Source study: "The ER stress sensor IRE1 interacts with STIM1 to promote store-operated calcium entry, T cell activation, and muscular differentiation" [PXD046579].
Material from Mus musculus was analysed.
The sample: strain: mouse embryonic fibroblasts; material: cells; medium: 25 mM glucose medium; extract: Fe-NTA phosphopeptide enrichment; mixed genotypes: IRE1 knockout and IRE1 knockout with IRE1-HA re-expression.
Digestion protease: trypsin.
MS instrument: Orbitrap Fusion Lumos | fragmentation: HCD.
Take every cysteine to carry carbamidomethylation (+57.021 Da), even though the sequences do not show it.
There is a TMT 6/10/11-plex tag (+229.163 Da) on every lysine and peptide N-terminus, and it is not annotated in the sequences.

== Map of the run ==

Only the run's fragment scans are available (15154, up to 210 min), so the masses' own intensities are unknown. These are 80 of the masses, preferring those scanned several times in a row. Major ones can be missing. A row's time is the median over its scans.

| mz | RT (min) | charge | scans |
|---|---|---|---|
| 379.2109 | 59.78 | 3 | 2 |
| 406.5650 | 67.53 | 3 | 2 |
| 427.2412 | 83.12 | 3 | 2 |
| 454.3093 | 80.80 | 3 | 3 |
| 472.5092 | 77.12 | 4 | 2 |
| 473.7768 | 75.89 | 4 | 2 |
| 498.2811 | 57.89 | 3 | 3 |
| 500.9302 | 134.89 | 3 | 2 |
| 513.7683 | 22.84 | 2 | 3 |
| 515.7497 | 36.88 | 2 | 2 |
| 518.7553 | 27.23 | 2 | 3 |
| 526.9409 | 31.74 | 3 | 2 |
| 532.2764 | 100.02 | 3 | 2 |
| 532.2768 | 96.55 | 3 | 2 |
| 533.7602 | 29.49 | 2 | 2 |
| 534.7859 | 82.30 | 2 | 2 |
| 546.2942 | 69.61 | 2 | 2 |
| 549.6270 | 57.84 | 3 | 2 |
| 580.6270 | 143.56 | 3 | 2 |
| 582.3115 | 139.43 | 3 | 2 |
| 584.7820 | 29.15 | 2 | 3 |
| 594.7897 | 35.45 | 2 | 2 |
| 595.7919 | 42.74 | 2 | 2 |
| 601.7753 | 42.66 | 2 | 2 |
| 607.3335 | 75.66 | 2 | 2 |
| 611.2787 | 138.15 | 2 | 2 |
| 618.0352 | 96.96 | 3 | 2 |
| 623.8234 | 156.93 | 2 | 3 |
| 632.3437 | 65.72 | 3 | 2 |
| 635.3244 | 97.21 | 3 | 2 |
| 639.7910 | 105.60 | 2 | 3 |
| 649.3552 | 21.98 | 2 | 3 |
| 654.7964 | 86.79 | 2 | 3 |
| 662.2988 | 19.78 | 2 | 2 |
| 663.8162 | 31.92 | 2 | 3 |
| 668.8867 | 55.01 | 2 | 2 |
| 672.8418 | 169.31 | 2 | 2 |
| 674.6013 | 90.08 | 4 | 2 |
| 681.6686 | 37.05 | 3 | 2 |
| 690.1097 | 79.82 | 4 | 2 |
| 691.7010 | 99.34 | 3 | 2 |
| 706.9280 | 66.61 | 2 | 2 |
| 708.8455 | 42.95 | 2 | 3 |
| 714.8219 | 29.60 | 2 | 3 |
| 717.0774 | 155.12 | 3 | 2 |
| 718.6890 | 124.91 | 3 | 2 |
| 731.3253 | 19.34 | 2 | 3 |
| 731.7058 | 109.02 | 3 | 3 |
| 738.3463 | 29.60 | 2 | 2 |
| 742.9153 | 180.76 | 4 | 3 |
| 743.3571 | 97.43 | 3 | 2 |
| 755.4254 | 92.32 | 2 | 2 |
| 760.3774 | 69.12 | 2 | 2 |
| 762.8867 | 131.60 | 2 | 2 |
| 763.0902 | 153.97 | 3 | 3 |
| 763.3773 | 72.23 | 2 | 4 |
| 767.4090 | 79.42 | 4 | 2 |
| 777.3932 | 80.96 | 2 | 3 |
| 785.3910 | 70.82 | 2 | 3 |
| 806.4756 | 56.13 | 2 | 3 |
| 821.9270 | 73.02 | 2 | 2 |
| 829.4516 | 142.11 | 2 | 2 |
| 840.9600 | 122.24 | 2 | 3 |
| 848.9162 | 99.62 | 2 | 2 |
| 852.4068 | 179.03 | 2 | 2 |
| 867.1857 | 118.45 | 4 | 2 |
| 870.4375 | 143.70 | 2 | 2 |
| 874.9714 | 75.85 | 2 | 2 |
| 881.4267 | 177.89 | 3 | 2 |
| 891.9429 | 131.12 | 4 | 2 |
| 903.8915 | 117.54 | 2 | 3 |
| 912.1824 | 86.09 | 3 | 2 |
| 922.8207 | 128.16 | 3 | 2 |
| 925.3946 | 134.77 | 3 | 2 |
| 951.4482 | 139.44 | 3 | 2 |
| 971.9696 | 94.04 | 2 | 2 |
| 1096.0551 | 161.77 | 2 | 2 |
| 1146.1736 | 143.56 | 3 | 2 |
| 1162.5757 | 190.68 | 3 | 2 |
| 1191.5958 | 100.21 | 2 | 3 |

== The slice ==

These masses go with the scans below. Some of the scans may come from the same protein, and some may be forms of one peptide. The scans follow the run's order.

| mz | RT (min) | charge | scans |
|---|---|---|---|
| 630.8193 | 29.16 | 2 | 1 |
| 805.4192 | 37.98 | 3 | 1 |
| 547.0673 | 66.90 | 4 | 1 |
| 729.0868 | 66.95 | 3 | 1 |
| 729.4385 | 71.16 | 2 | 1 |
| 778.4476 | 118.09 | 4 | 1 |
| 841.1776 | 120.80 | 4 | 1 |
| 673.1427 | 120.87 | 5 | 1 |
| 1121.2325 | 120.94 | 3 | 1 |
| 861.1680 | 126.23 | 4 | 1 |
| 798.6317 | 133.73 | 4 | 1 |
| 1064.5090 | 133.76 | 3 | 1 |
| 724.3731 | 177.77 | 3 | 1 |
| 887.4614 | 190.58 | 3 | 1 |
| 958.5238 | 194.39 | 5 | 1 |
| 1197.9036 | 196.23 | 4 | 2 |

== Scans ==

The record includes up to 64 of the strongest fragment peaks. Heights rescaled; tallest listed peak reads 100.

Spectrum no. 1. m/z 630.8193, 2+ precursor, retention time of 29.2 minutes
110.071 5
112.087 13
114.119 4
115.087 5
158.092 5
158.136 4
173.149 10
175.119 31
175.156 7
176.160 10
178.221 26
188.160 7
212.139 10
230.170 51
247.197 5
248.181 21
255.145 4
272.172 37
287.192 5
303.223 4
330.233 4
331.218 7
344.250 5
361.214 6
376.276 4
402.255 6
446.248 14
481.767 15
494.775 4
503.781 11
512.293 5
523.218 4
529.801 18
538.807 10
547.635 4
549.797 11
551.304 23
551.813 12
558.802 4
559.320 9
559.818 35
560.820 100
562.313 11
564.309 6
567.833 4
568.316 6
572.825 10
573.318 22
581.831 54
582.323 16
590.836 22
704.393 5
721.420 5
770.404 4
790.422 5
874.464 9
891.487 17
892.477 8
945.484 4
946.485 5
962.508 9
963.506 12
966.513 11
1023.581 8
Explained peaks: 581.831 precursor-H3PO4(2+) | 230.170 cleaved tag | 272.172 y2 | 175.119 y1 | 891.487 b6-H3PO4 | 446.248 b6-H3PO4(2+) | 112.087 imm. R-NH3 | 331.218 b1 | 361.214 b4(2+) | 402.255 b2 | 158.092 y1-NH3 | 704.393 b4-NH3 | 721.420 b4 | 303.223 a1 | 255.145 y2-NH3 | 494.775 b7-H3PO4(2+)
Match: TAYRTS[+79.9663]PR 98%

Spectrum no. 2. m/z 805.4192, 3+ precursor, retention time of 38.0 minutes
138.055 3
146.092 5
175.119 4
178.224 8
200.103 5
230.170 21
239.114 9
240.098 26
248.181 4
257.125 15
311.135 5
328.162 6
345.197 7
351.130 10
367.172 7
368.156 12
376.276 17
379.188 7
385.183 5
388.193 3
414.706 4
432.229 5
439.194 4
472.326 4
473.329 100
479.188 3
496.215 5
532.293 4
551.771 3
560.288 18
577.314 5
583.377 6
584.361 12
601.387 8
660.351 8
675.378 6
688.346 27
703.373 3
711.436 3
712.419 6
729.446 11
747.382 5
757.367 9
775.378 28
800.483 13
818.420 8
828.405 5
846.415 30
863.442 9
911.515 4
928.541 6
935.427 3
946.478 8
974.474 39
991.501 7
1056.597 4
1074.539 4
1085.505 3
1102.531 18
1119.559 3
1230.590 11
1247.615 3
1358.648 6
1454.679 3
Explained peaks: 473.329 y2 | 974.474 b7 | 846.415 b6 | 775.378 b5 | 688.346 b4 | 230.170 cleaved tag | 1102.531 b8 | 560.288 b3 | 376.276 y1 | 257.125 internal QQ | 800.483 y5 | 584.361 y3-NH3 | 729.446 y4 | 1230.590 b9 | 757.367 b5-H2O | 660.351 a4 | 818.420 a6 | 946.478 a7 | 601.387 y3 | 345.197 b1 | 712.419 y4-NH3 | 328.162 internal AQQ | 928.541 y6 | 583.377 y3-H2O | 1358.648 b10 | 200.103 internal AQ | 432.229 b2 | 385.183 internal QQQ | 747.382 a5 | 828.405 b6-H2O | 532.293 a3 | 1056.597 y7 | 911.515 y6-NH3 | 1074.539 a8 | 1085.505 b8-NH3 | 711.436 y4-H2O
Match: DSQQSAQQQQQQAQQPK 99%

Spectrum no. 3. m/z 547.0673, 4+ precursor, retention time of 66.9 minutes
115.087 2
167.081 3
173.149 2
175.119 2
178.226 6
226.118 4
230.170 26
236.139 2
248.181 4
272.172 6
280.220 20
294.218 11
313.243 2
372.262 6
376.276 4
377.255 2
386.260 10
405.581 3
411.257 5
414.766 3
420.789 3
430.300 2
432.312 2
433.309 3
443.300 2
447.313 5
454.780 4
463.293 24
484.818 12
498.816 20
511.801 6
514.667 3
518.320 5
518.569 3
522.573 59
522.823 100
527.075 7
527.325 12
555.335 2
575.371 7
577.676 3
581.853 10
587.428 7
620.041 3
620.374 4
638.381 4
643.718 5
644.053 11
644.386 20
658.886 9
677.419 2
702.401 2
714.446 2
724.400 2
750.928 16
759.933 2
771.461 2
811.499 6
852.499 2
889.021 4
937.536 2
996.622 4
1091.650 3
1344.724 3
Explained peaks: 522.823 precursor-H3PO4(4+) 13C | 522.573 precursor-H3PO4(4+) | 230.170 cleaved tag | 463.293 y6(2+) | 498.816 b5(2+) | 750.928 y12-H3PO4(2+) | 294.218 b1(2+) | 581.853 b7-H3PO4(2+) | 386.260 b3(2+) | 658.886 y10-H3PO4(2+) | 587.428 b1 | 575.371 y3 | 811.499 y5-NH3 | 447.313 y2 | 454.780 y6-NH3(2+) | 996.622 b5 | 376.276 y1 | 1091.650 y8-H3PO4 | 414.766 y5(2+) | 714.446 y4-NH3 | 702.401 y11-H3PO4(2+) | 377.255 b3-H2O(2+)
Match: KPSPQPS[+79.9663]PPRQAK 99%

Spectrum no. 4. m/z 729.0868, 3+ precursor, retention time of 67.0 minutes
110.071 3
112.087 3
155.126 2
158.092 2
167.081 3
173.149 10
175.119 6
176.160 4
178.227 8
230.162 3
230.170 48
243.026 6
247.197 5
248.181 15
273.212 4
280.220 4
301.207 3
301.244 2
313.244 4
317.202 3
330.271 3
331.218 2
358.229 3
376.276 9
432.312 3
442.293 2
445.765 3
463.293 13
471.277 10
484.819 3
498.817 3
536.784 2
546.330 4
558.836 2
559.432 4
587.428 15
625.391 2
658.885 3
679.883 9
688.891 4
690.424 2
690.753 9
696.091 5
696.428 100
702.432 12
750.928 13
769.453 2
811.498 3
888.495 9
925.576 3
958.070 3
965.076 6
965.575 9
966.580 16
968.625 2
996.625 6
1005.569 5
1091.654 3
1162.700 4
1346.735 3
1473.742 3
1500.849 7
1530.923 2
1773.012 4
The same neutral mass as scan 3, in a different charge state and at about the same time. Recurring here: scan 3's b1, b5, b5(2+), y1 and y6(2+).
Explained peaks: 696.428 precursor-H3PO4(3+) | 230.170 cleaved tag | 587.428 b1 | 750.928 y12-H3PO4(2+) | 463.293 y6(2+) | 376.276 y1 | 1500.849 y12-H3PO4 | 996.625 b5 | 1162.700 b7-H3PO4 | 559.432 a1 | 546.330 y8-H3PO4(2+) | 658.885 y10-H3PO4(2+) | 811.498 y5-NH3 | 498.817 b5(2+) | 1091.654 y8-H3PO4 | 112.087 imm. R-NH3 | 925.576 y6 | 968.625 a5
Match: KPSPQPS[+79.9663]PPRQAK 90%

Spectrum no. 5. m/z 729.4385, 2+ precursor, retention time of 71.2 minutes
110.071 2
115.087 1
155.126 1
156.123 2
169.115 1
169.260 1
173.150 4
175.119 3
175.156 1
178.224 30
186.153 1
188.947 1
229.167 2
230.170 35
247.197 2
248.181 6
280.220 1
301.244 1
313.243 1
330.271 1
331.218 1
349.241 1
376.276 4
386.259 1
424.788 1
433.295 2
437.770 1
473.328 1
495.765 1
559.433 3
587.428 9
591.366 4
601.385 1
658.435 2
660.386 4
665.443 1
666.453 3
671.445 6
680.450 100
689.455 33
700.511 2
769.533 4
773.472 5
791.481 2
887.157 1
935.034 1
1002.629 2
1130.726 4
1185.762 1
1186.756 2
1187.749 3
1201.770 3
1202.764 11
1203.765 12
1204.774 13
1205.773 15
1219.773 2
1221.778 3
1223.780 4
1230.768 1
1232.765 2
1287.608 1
Explained peaks: 680.450 precursor-H3PO4(2+) | 230.170 cleaved tag | 587.428 b1 | 773.472 y6-H3PO4 | 660.386 y5-H3PO4 | 376.276 y1 | 769.533 b3-H3PO4 | 591.366 y4 | 559.433 a1 | 700.511 b2 | 433.295 y2
Match: KIS[+79.9663]GTGK 98%

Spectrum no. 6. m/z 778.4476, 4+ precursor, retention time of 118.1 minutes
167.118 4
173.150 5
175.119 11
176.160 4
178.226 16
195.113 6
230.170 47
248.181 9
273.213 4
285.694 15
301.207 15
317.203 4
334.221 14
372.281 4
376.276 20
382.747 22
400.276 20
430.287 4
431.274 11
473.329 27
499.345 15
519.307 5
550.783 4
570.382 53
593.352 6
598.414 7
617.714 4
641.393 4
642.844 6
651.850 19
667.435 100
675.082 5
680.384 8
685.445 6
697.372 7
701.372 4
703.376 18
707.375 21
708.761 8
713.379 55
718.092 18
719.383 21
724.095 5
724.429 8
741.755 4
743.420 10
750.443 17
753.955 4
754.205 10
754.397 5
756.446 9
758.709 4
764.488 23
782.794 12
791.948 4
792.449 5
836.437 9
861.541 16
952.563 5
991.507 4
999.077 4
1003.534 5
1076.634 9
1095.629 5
Explained peaks: 667.435 y4 | 570.382 y3 | 230.170 cleaved tag | 473.329 y2 | 764.488 y5 | 382.747 y5(2+) | 376.276 y1 | 400.276 b2 | 861.541 y6 | 301.207 b1 | 499.345 b3 | 285.694 y3(2+) | 334.221 y4(2+) | 431.274 y6(2+) | 754.205 precursor-H3PO4(4+) 13C | 756.446 b10(2+) | 1076.634 b14-H3PO4(2+) | 598.414 b4 | 685.445 b5 | 195.113 internal PP | 753.955 precursor-H3PO4(4+) | 273.213 a1 | 167.118 internal PP-CO | 372.281 a2
Match: AVVVSPKEENKAT[+79.9663]EPPPPPK 85% / AVVVS[+79.9663]PKEENKATEPPPPPK 10%
Positional isomers that this scan does not fully resolve.

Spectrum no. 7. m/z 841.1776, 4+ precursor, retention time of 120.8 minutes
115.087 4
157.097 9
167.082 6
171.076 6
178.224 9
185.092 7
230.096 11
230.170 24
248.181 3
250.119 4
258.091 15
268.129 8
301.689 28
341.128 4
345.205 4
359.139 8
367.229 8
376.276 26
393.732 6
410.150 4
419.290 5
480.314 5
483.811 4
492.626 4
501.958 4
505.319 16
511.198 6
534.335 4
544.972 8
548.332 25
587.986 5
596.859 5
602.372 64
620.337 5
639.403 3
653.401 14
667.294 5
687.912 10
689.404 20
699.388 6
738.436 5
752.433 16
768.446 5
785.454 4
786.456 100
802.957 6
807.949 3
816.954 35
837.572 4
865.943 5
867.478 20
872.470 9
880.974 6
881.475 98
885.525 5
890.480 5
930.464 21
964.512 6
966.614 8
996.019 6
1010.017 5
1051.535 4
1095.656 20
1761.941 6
Explained peaks: 786.456 y5 | 881.475 b11-H3PO4(2+) | 602.372 y3 | 816.954 b10-H3PO4(2+) | 301.689 y3(2+) | 376.276 y1 | 548.332 b5(2+) | 230.170 cleaved tag | 930.464 b11(2+) | 689.404 y4 | 1095.656 b5 | 505.319 y2 | 752.433 b9-H3PO4(2+) | 258.091 internal PC | 653.401 b7(2+) | 230.096 internal PC-CO | 687.912 b8-H3PO4(2+) | 157.097 internal PS-CO | 359.139 internal PCT | 966.614 b4 | 367.229 b1 | 185.092 internal PS | 167.082 internal PS-H2O | 1761.941 b11-H3PO4 | 393.732 y5(2+) | 885.525 y6 | 596.859 b6(2+) | 1010.017 b13-H3PO4(2+) | 480.314 b2 | 865.943 b10(2+) | 419.290 b3(2+) | 768.446 y5-H2O | 483.811 b4(2+) | 341.128 internal PCT-H2O | 345.205 y4(2+) | 837.572 b3
Match: HIKEEPLS[+79.9663]EEEPCTSTAVPSPEK 99%

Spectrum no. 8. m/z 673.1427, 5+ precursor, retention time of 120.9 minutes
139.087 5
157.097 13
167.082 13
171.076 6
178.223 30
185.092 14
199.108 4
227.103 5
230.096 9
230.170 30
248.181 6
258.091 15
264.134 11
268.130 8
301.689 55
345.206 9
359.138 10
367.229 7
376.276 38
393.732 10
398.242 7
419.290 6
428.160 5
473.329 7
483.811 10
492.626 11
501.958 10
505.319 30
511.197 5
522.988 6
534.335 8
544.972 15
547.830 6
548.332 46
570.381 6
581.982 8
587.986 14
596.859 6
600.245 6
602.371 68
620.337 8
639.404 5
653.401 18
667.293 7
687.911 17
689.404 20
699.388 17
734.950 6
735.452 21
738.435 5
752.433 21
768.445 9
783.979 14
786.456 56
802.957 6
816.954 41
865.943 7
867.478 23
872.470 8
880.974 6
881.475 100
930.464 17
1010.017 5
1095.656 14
The same neutral mass as scan 7, at another charge and at about the same time. Recurring here: scan 7's y1, y2, y3, y3(2+), y4, y4(2+), y5 and y5(2+).
Explained peaks: 881.475 b11-H3PO4(2+) | 602.371 y3 | 786.456 y5 | 301.689 y3(2+) | 548.332 b5(2+) | 816.954 b10-H3PO4(2+) | 376.276 y1 | 505.319 y2 | 230.170 cleaved tag | 752.433 b9-H3PO4(2+) | 689.404 y4 | 653.401 b7(2+) | 687.911 b8-H3PO4(2+) | 930.464 b11(2+) | 258.091 internal PC | 1095.656 b5 | 185.092 internal PS | 157.097 internal PS-CO | 167.082 internal PS-H2O | 483.811 b4(2+) | 359.138 internal PCT | 393.732 y5(2+) | 230.096 internal PC-CO | 768.445 y5-H2O | 345.206 y4(2+) | 367.229 b1 | 865.943 b10(2+) | 398.242 b6(3+) | 596.859 b6(2+) | 419.290 b3(2+) | 1010.017 b13-H3PO4(2+) | 227.103 internal EP | 199.108 internal EP-CO
Match: HIKEEPLS[+79.9663]EEEPCTSTAVPSPEK 99%

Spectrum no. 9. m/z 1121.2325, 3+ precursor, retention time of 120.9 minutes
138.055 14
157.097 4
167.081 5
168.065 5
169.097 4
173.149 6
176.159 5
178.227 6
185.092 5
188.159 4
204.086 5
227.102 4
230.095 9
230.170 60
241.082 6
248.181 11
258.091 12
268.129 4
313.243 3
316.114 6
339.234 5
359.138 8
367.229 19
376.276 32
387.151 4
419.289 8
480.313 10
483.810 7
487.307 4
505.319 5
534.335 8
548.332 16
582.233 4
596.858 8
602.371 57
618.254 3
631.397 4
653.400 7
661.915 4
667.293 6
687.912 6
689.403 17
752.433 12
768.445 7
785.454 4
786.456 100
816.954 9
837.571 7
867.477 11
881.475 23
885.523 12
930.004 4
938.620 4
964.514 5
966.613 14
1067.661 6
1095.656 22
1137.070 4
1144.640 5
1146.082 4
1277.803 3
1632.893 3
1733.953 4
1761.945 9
The same neutral mass as scan 8, at another charge and at about the same time. Shared peaks include scan 8's b5(2+), b6(2+), b7(2+), y1, y2, y3, y4 and y5.
Explained peaks: 786.456 y5 | 230.170 cleaved tag | 602.371 y3 | 376.276 y1 | 881.475 b11-H3PO4(2+) | 1095.656 b5 | 367.229 b1 | 689.403 y4 | 548.332 b5(2+) | 966.613 b4 | 885.523 y6 | 258.091 internal PC | 752.433 b9-H3PO4(2+) | 480.313 b2 | 1761.945 b11-H3PO4 | 230.095 internal PC-CO | 816.954 b10-H3PO4(2+) | 359.138 internal PCT | 596.858 b6(2+) | 419.289 b3(2+) | 768.445 y5-H2O | 837.571 b3 | 483.810 b4(2+) | 653.400 b7(2+) | 1067.661 a5 | 687.912 b8-H3PO4(2+) | 505.319 y2 | 339.234 a1 | 185.092 internal PS | 167.081 internal PS-H2O | 1144.640 y9 | 227.102 internal EP | 487.307 y2-H2O | 930.004 b12-H3PO4(2+) | 157.097 internal PS-CO | 938.620 a4 | 1632.893 b10-H3PO4 | 618.254 internal PCTSTA
Match: HIKEEPLS[+79.9663]EEEPCTSTAVPSPEK 99%

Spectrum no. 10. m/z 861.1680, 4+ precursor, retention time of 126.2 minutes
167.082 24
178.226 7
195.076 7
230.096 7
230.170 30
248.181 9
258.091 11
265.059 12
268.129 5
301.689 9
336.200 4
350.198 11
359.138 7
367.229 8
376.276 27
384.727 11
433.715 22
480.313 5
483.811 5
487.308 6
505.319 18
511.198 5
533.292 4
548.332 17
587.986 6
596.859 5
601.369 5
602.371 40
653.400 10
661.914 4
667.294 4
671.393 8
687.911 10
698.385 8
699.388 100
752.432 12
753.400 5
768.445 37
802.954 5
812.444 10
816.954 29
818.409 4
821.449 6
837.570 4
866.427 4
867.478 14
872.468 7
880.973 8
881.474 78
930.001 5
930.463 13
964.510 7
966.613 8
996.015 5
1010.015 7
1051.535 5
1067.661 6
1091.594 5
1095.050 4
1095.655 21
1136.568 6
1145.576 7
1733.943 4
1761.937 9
Relative to scan 7, the neutral mass is about 79.96 Da heavier. Recurring here: that scan's b5(2+), b6(2+), b7(2+), b11(2+), y1, y2, y3 and y3(2+). Shifted by that mass, divided by the ion's charge: scan 7's y5 to 866.427, y5(2+) to 433.715.
Explained peaks: 881.474 b11-H3PO4(2+) | 602.371 y3 | 768.445 y5-H3PO4 | 230.170 cleaved tag | 816.954 b10-H3PO4(2+) | 376.276 y1 | 433.715 y5(2+) | 1095.655 b5 | 505.319 y2 | 548.332 b5(2+) | 930.463 b11(2+) | 265.059 internal PS[+79.9663] | 752.432 b9-H3PO4(2+) | 258.091 internal PC | 384.727 y5-H3PO4(2+) | 687.911 b8-H3PO4(2+) | 653.400 b7(2+) | 1761.937 b11-H3PO4 | 301.689 y3(2+) | 671.393 y4-H3PO4 | 367.229 b1 | 966.613 b4 | 230.096 internal PC-CO | 1010.015 b13-H3PO4(2+) | 359.138 internal PCT | 487.308 y2-H2O | 1067.661 a5 | 930.001 b12-H3PO4(2+) | 480.313 b2 | 596.859 b6(2+) | 483.811 b4(2+) | 837.570 b3 | 336.200 y4-H3PO4(2+) | 866.427 y5
Match: HIKEEPLS[+79.9663]EEEPCTSTAVPS[+79.9663]PEK 99%

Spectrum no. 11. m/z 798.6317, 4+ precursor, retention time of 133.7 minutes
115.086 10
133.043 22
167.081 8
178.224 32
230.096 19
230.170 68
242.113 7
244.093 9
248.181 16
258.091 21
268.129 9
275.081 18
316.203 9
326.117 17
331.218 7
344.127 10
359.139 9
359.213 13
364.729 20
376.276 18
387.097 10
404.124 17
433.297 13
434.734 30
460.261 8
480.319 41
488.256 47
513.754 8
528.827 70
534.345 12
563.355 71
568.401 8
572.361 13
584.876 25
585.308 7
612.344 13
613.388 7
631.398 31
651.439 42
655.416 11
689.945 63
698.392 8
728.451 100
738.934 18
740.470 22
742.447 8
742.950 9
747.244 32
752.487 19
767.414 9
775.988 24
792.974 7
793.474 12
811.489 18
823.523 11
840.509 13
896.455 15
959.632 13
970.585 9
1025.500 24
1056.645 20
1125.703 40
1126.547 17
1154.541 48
Explained peaks: 563.355 y6-H3PO4(2+) | 230.170 cleaved tag | 1154.541 b8-H3PO4 | 488.256 b2 | 480.319 y4(2+) | 1125.703 y6-H3PO4 | 1025.500 b7-H3PO4 | 133.043 imm. C(cam) | 376.276 y1 | 896.455 b6-H3PO4 | 959.632 y4 | 359.213 b1 | 612.344 y6(2+) | 793.474 y11-H3PO4(2+) 13C | 359.139 internal PCT | 767.414 b5-H3PO4 | 742.950 y10-H3PO4(2+) 13C | 460.261 a2 | 698.392 b4 | 742.447 y10-H3PO4(2+) | 585.308 b3 | 792.974 y11-H3PO4(2+) | 331.218 a1
Match: EEPLS[+79.9663]EEEPCTSTAVPS[+79.9663]PEKK 99%

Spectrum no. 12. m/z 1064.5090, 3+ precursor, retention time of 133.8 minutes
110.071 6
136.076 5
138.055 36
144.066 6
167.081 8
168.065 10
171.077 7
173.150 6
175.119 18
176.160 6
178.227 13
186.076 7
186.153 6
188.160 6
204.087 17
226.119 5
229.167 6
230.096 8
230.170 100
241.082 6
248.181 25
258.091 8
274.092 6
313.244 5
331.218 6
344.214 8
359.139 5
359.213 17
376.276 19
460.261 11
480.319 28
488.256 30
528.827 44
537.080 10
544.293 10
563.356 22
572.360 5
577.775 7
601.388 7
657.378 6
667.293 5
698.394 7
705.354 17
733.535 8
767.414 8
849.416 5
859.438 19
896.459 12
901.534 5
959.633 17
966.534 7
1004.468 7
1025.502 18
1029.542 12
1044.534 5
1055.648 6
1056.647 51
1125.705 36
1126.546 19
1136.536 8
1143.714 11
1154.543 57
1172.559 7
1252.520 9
Same neutral mass as scan 11, at another charge and at about the same time. Shared peaks include that scan's b1, b2, b4, y1, y4 and y4(2+).
Explained peaks: 230.170 cleaved tag | 1154.543 b8-H3PO4 | 1125.705 y6-H3PO4 | 488.256 b2 | 480.319 y4(2+) | 563.356 y6-H3PO4(2+) | 376.276 y1 | 1025.502 b7-H3PO4 | 359.213 b1 | 959.633 y4 | 896.459 b6-H3PO4 | 460.261 a2 | 1252.520 b8 | 733.535 y2 | 767.414 b5-H3PO4 | 698.394 b4 | 331.218 a1 | 359.139 internal PCT
Match: EEPLS[+79.9663]EEEPCTSTAVPS[+79.9663]PEKK 75% / EEPLS[+79.9663]EEEPCTS[+79.9663]TAVPSPEKK 10% / EEPLS[+79.9663]EEEPCT[+79.9663]STAVPSPEKK 5%
Positional isomers that this scan does not fully resolve.

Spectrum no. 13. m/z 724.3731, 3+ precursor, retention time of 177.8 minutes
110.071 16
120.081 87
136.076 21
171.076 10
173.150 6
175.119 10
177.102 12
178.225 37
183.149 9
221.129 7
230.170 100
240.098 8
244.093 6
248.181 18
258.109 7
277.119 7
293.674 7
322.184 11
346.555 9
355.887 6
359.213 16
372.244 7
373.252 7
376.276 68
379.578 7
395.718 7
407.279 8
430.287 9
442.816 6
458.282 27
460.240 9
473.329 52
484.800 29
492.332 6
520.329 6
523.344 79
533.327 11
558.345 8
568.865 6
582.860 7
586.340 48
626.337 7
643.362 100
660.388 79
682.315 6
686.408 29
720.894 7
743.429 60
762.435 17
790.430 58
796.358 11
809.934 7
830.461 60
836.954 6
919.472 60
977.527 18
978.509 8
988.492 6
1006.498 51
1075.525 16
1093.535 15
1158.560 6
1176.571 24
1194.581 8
Explained peaks: 230.170 cleaved tag | 643.362 b4 | 120.081 imm. F | 523.344 y2 | 376.276 y1 | 919.472 b6 | 743.429 y4 | 830.461 y5 | 790.430 b5 | 1006.498 b7 | 586.340 b3 | 686.408 y3 | 458.282 b2 | 1176.571 b9-H2O | 136.076 imm. Y | 977.527 y6 | 762.435 a5 | 1075.525 b8-H2O | 359.213 b1 | 1093.535 b8 | 430.287 a2 | 978.509 a7 | 558.345 a3 | 1194.581 b9 | 626.337 b4-NH3 | 277.119 internal FE | 988.492 b7-H2O
Match: EVQGFESSTFSGYFK 99%

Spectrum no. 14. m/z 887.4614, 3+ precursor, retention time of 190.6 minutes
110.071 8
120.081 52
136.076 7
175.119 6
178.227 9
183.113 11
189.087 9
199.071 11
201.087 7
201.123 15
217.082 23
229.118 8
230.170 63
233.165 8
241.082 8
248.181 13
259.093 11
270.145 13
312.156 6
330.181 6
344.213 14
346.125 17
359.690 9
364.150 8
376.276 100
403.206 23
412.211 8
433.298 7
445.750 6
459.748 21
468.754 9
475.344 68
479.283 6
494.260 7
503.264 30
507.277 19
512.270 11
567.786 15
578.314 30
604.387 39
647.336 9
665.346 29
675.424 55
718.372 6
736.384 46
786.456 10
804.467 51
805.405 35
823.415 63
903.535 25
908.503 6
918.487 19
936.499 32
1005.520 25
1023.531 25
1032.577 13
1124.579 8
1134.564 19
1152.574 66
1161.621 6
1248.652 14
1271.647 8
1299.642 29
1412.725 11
Explained peaks: 376.276 y1 | 475.344 y2 | 1152.574 b9 | 230.170 cleaved tag | 823.415 b6 | 675.424 y4 | 120.081 imm. F | 804.467 y5 | 736.384 b5 | 604.387 y3 | 805.405 b6-H2O | 936.499 b7 | 578.314 b3 | 1299.642 b10 | 665.346 b4 | 1005.520 b8-H2O | 1023.531 b8 | 903.535 y6 | 217.082 internal SE | 1134.564 b9-H2O | 918.487 b7-H2O | 507.277 b2 | 346.125 internal SEE | 201.123 internal SL | 1248.652 y9 | 344.213 b1 | 1032.577 y7 | 199.071 internal SE-H2O | 183.113 internal SL-H2O | 1412.725 b11 | 259.093 internal EE | 786.456 y5-H2O | 189.087 internal SE-CO | 647.336 b4-H2O | 1124.579 a9 | 229.118 internal EV | 364.150 internal SEF | 241.082 internal EE-H2O | 1271.647 a10 | 136.076 imm. Y | 201.087 internal EA | 908.503 a7 | 479.283 a2 | 718.372 b5-H2O | 1161.621 y8
Match: NYASASLSEFLSEEVEAEVK 99%

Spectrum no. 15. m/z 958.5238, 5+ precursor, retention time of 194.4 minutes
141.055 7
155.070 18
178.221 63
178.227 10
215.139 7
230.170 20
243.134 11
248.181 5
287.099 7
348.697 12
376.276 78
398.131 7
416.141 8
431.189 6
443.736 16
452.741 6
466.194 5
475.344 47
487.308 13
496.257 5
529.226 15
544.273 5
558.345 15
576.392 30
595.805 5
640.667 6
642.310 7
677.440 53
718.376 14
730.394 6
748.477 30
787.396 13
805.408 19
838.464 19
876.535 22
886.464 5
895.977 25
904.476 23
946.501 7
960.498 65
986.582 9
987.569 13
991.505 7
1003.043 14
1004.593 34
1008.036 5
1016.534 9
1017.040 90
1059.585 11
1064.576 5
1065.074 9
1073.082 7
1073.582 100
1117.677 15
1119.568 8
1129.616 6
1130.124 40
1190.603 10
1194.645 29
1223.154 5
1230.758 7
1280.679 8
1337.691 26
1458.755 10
Explained peaks: 1073.582 b16(2+) | 1017.040 b15(2+) | 376.276 y1 | 960.498 b14(2+) | 677.440 y4 | 475.344 y2 | 1130.124 b17(2+) | 1004.593 y7 | 576.392 y3 | 748.477 y5 | 1194.645 b18(2+) | 1337.691 b21(2+) | 895.977 b13(2+) | 904.476 b7 | 876.535 y6 | 230.170 cleaved tag | 838.464 b12(2+) | 805.408 b6 | 558.345 b4 | 1117.677 y8 | 718.376 b5 | 987.569 y7-NH3 | 487.308 b3 | 787.396 b6-H2O | 243.134 internal EL | 1190.603 b10 | 1458.755 b23(2+) | 1065.074 b16-NH3(2+) | 986.582 y7-H2O | 1119.568 b9 | 416.141 internal EGND | 1230.758 y9 | 991.505 b8 | 215.139 internal EL-CO | 287.099 internal GND | 730.394 internal QKDE | 1223.154 b19(2+) | 1008.036 b15-H2O(2+) | 1064.576 b16-H2O(2+) | 886.464 b7-H2O
Match: TGVACSVSQAQKDELILEGNDIELVSNSAALIQQATTVK 99%

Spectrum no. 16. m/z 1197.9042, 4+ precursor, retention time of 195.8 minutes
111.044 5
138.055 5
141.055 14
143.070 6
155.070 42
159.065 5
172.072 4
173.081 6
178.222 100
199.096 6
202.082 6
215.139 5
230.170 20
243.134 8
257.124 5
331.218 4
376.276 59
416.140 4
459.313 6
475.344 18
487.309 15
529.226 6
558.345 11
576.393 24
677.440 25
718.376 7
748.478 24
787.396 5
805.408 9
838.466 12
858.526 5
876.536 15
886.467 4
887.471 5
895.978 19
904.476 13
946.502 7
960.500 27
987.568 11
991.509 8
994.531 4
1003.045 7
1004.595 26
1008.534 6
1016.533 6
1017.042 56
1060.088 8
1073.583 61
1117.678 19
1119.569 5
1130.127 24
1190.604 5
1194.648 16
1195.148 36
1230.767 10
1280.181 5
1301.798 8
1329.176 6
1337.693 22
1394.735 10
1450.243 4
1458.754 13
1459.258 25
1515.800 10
The same neutral mass as scan 15, at another charge. Shared peaks include that scan's y2, y3, y4, y5, y6, y7, y8 and y9.
Explained peaks: 1073.583 b16(2+) | 376.276 y1 | 1017.042 b15(2+) | 1195.148 b18(2+) 13C | 960.500 b14(2+) | 1004.595 y7 | 677.440 y4 | 1459.258 b23(2+) 13C | 1130.127 b17(2+) | 748.478 y5 | 576.393 y3 | 1337.693 b21(2+) | 230.170 cleaved tag | 1117.678 y8 | 895.978 b13(2+) | 475.344 y2 | 1194.648 b18(2+) | 487.309 b3 | 876.536 y6 | 904.476 b7 | 1458.754 b23(2+) | 838.466 b12(2+) | 987.568 y7-NH3 | 558.345 b4 | 1230.767 y9 | 805.408 b6 | 243.134 internal EL | 1301.798 y10 | 991.509 b8 | 718.376 b5 | 202.082 internal SN | 1329.176 b21-NH3(2+) | 459.313 a3 | 1008.534 b15-NH3(2+) | 858.526 y6-H2O | 1119.569 b9 | 1280.181 b20(2+) | 887.471 b13-NH3(2+) | 1190.604 b10 | 215.139 internal EL-CO | 787.396 b6-H2O | 257.124 internal QQ | 172.072 internal GN | 331.218 b1 | 416.140 internal EGND | 886.467 b7-H2O | 1450.243 b23-NH3(2+)
Match: TGVACSVSQAQKDELILEGNDIELVSNSAALIQQATTVK 99%

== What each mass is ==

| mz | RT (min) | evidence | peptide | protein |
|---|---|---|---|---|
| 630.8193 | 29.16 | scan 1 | TAYRTS[+79.9663]PR | Gsn |
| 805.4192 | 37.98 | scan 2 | DSQQSAQQQQQQAQQPK | Ccnk |
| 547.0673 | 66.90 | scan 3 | KPSPQPS[+79.9663]PPRQAK | Ccnk |
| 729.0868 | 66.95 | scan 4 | KPSPQPS[+79.9663]PPRQAK | Ccnk |
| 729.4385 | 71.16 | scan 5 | KIS[+79.9663]GTGK | Nop58 |
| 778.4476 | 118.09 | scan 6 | AVVVSPKEENKAT[+79.9663]EPPPPPK (site uncertain) | Ccnk |
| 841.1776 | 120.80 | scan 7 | HIKEEPLS[+79.9663]EEEPCTSTAVPSPEK | Nop58 |
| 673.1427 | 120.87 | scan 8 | HIKEEPLS[+79.9663]EEEPCTSTAVPSPEK | Nop58 |
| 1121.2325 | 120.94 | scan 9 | HIKEEPLS[+79.9663]EEEPCTSTAVPSPEK | Nop58 |
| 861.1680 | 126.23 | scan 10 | HIKEEPLS[+79.9663]EEEPCTSTAVPS[+79.9663]PEK | Nop58 |
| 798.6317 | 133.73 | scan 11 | EEPLS[+79.9663]EEEPCTSTAVPS[+79.9663]PEKK | Nop58 |
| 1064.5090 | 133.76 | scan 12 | EEPLS[+79.9663]EEEPCTSTAVPS[+79.9663]PEKK (site uncertain) | Nop58 |
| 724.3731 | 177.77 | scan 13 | EVQGFESSTFSGYFK | Gsn |
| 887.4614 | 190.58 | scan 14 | NYASASLSEFLSEEVEAEVK | Nop58 |
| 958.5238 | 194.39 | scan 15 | TGVACSVSQAQKDELILEGNDIELVSNSAALIQQATTVK | Rpl9 |
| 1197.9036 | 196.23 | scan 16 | TGVACSVSQAQKDELILEGNDIELVSNSAALIQQATTVK | Rpl9 |

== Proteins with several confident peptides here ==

- Scans 1 and 13: 2 peptides of Gelsolin (Gsn, P13020). These scans cover residues 146-160 and 647-654 of its 780 residues.
- Scans 2, 3, 4 and 6: 3 peptides of Cyclin-K (Ccnk, O88874). These scans cover residues 306-335 and 337-356 of its 554 residues.
- Scans 5, 7, 8, 9, 10, 11, 12 and 14: 4 peptides of Nucleolar protein 58 (Nop58, Q6DFW4). These scans cover residues 216-235, 405-411 and 502-525 of its 536 residues.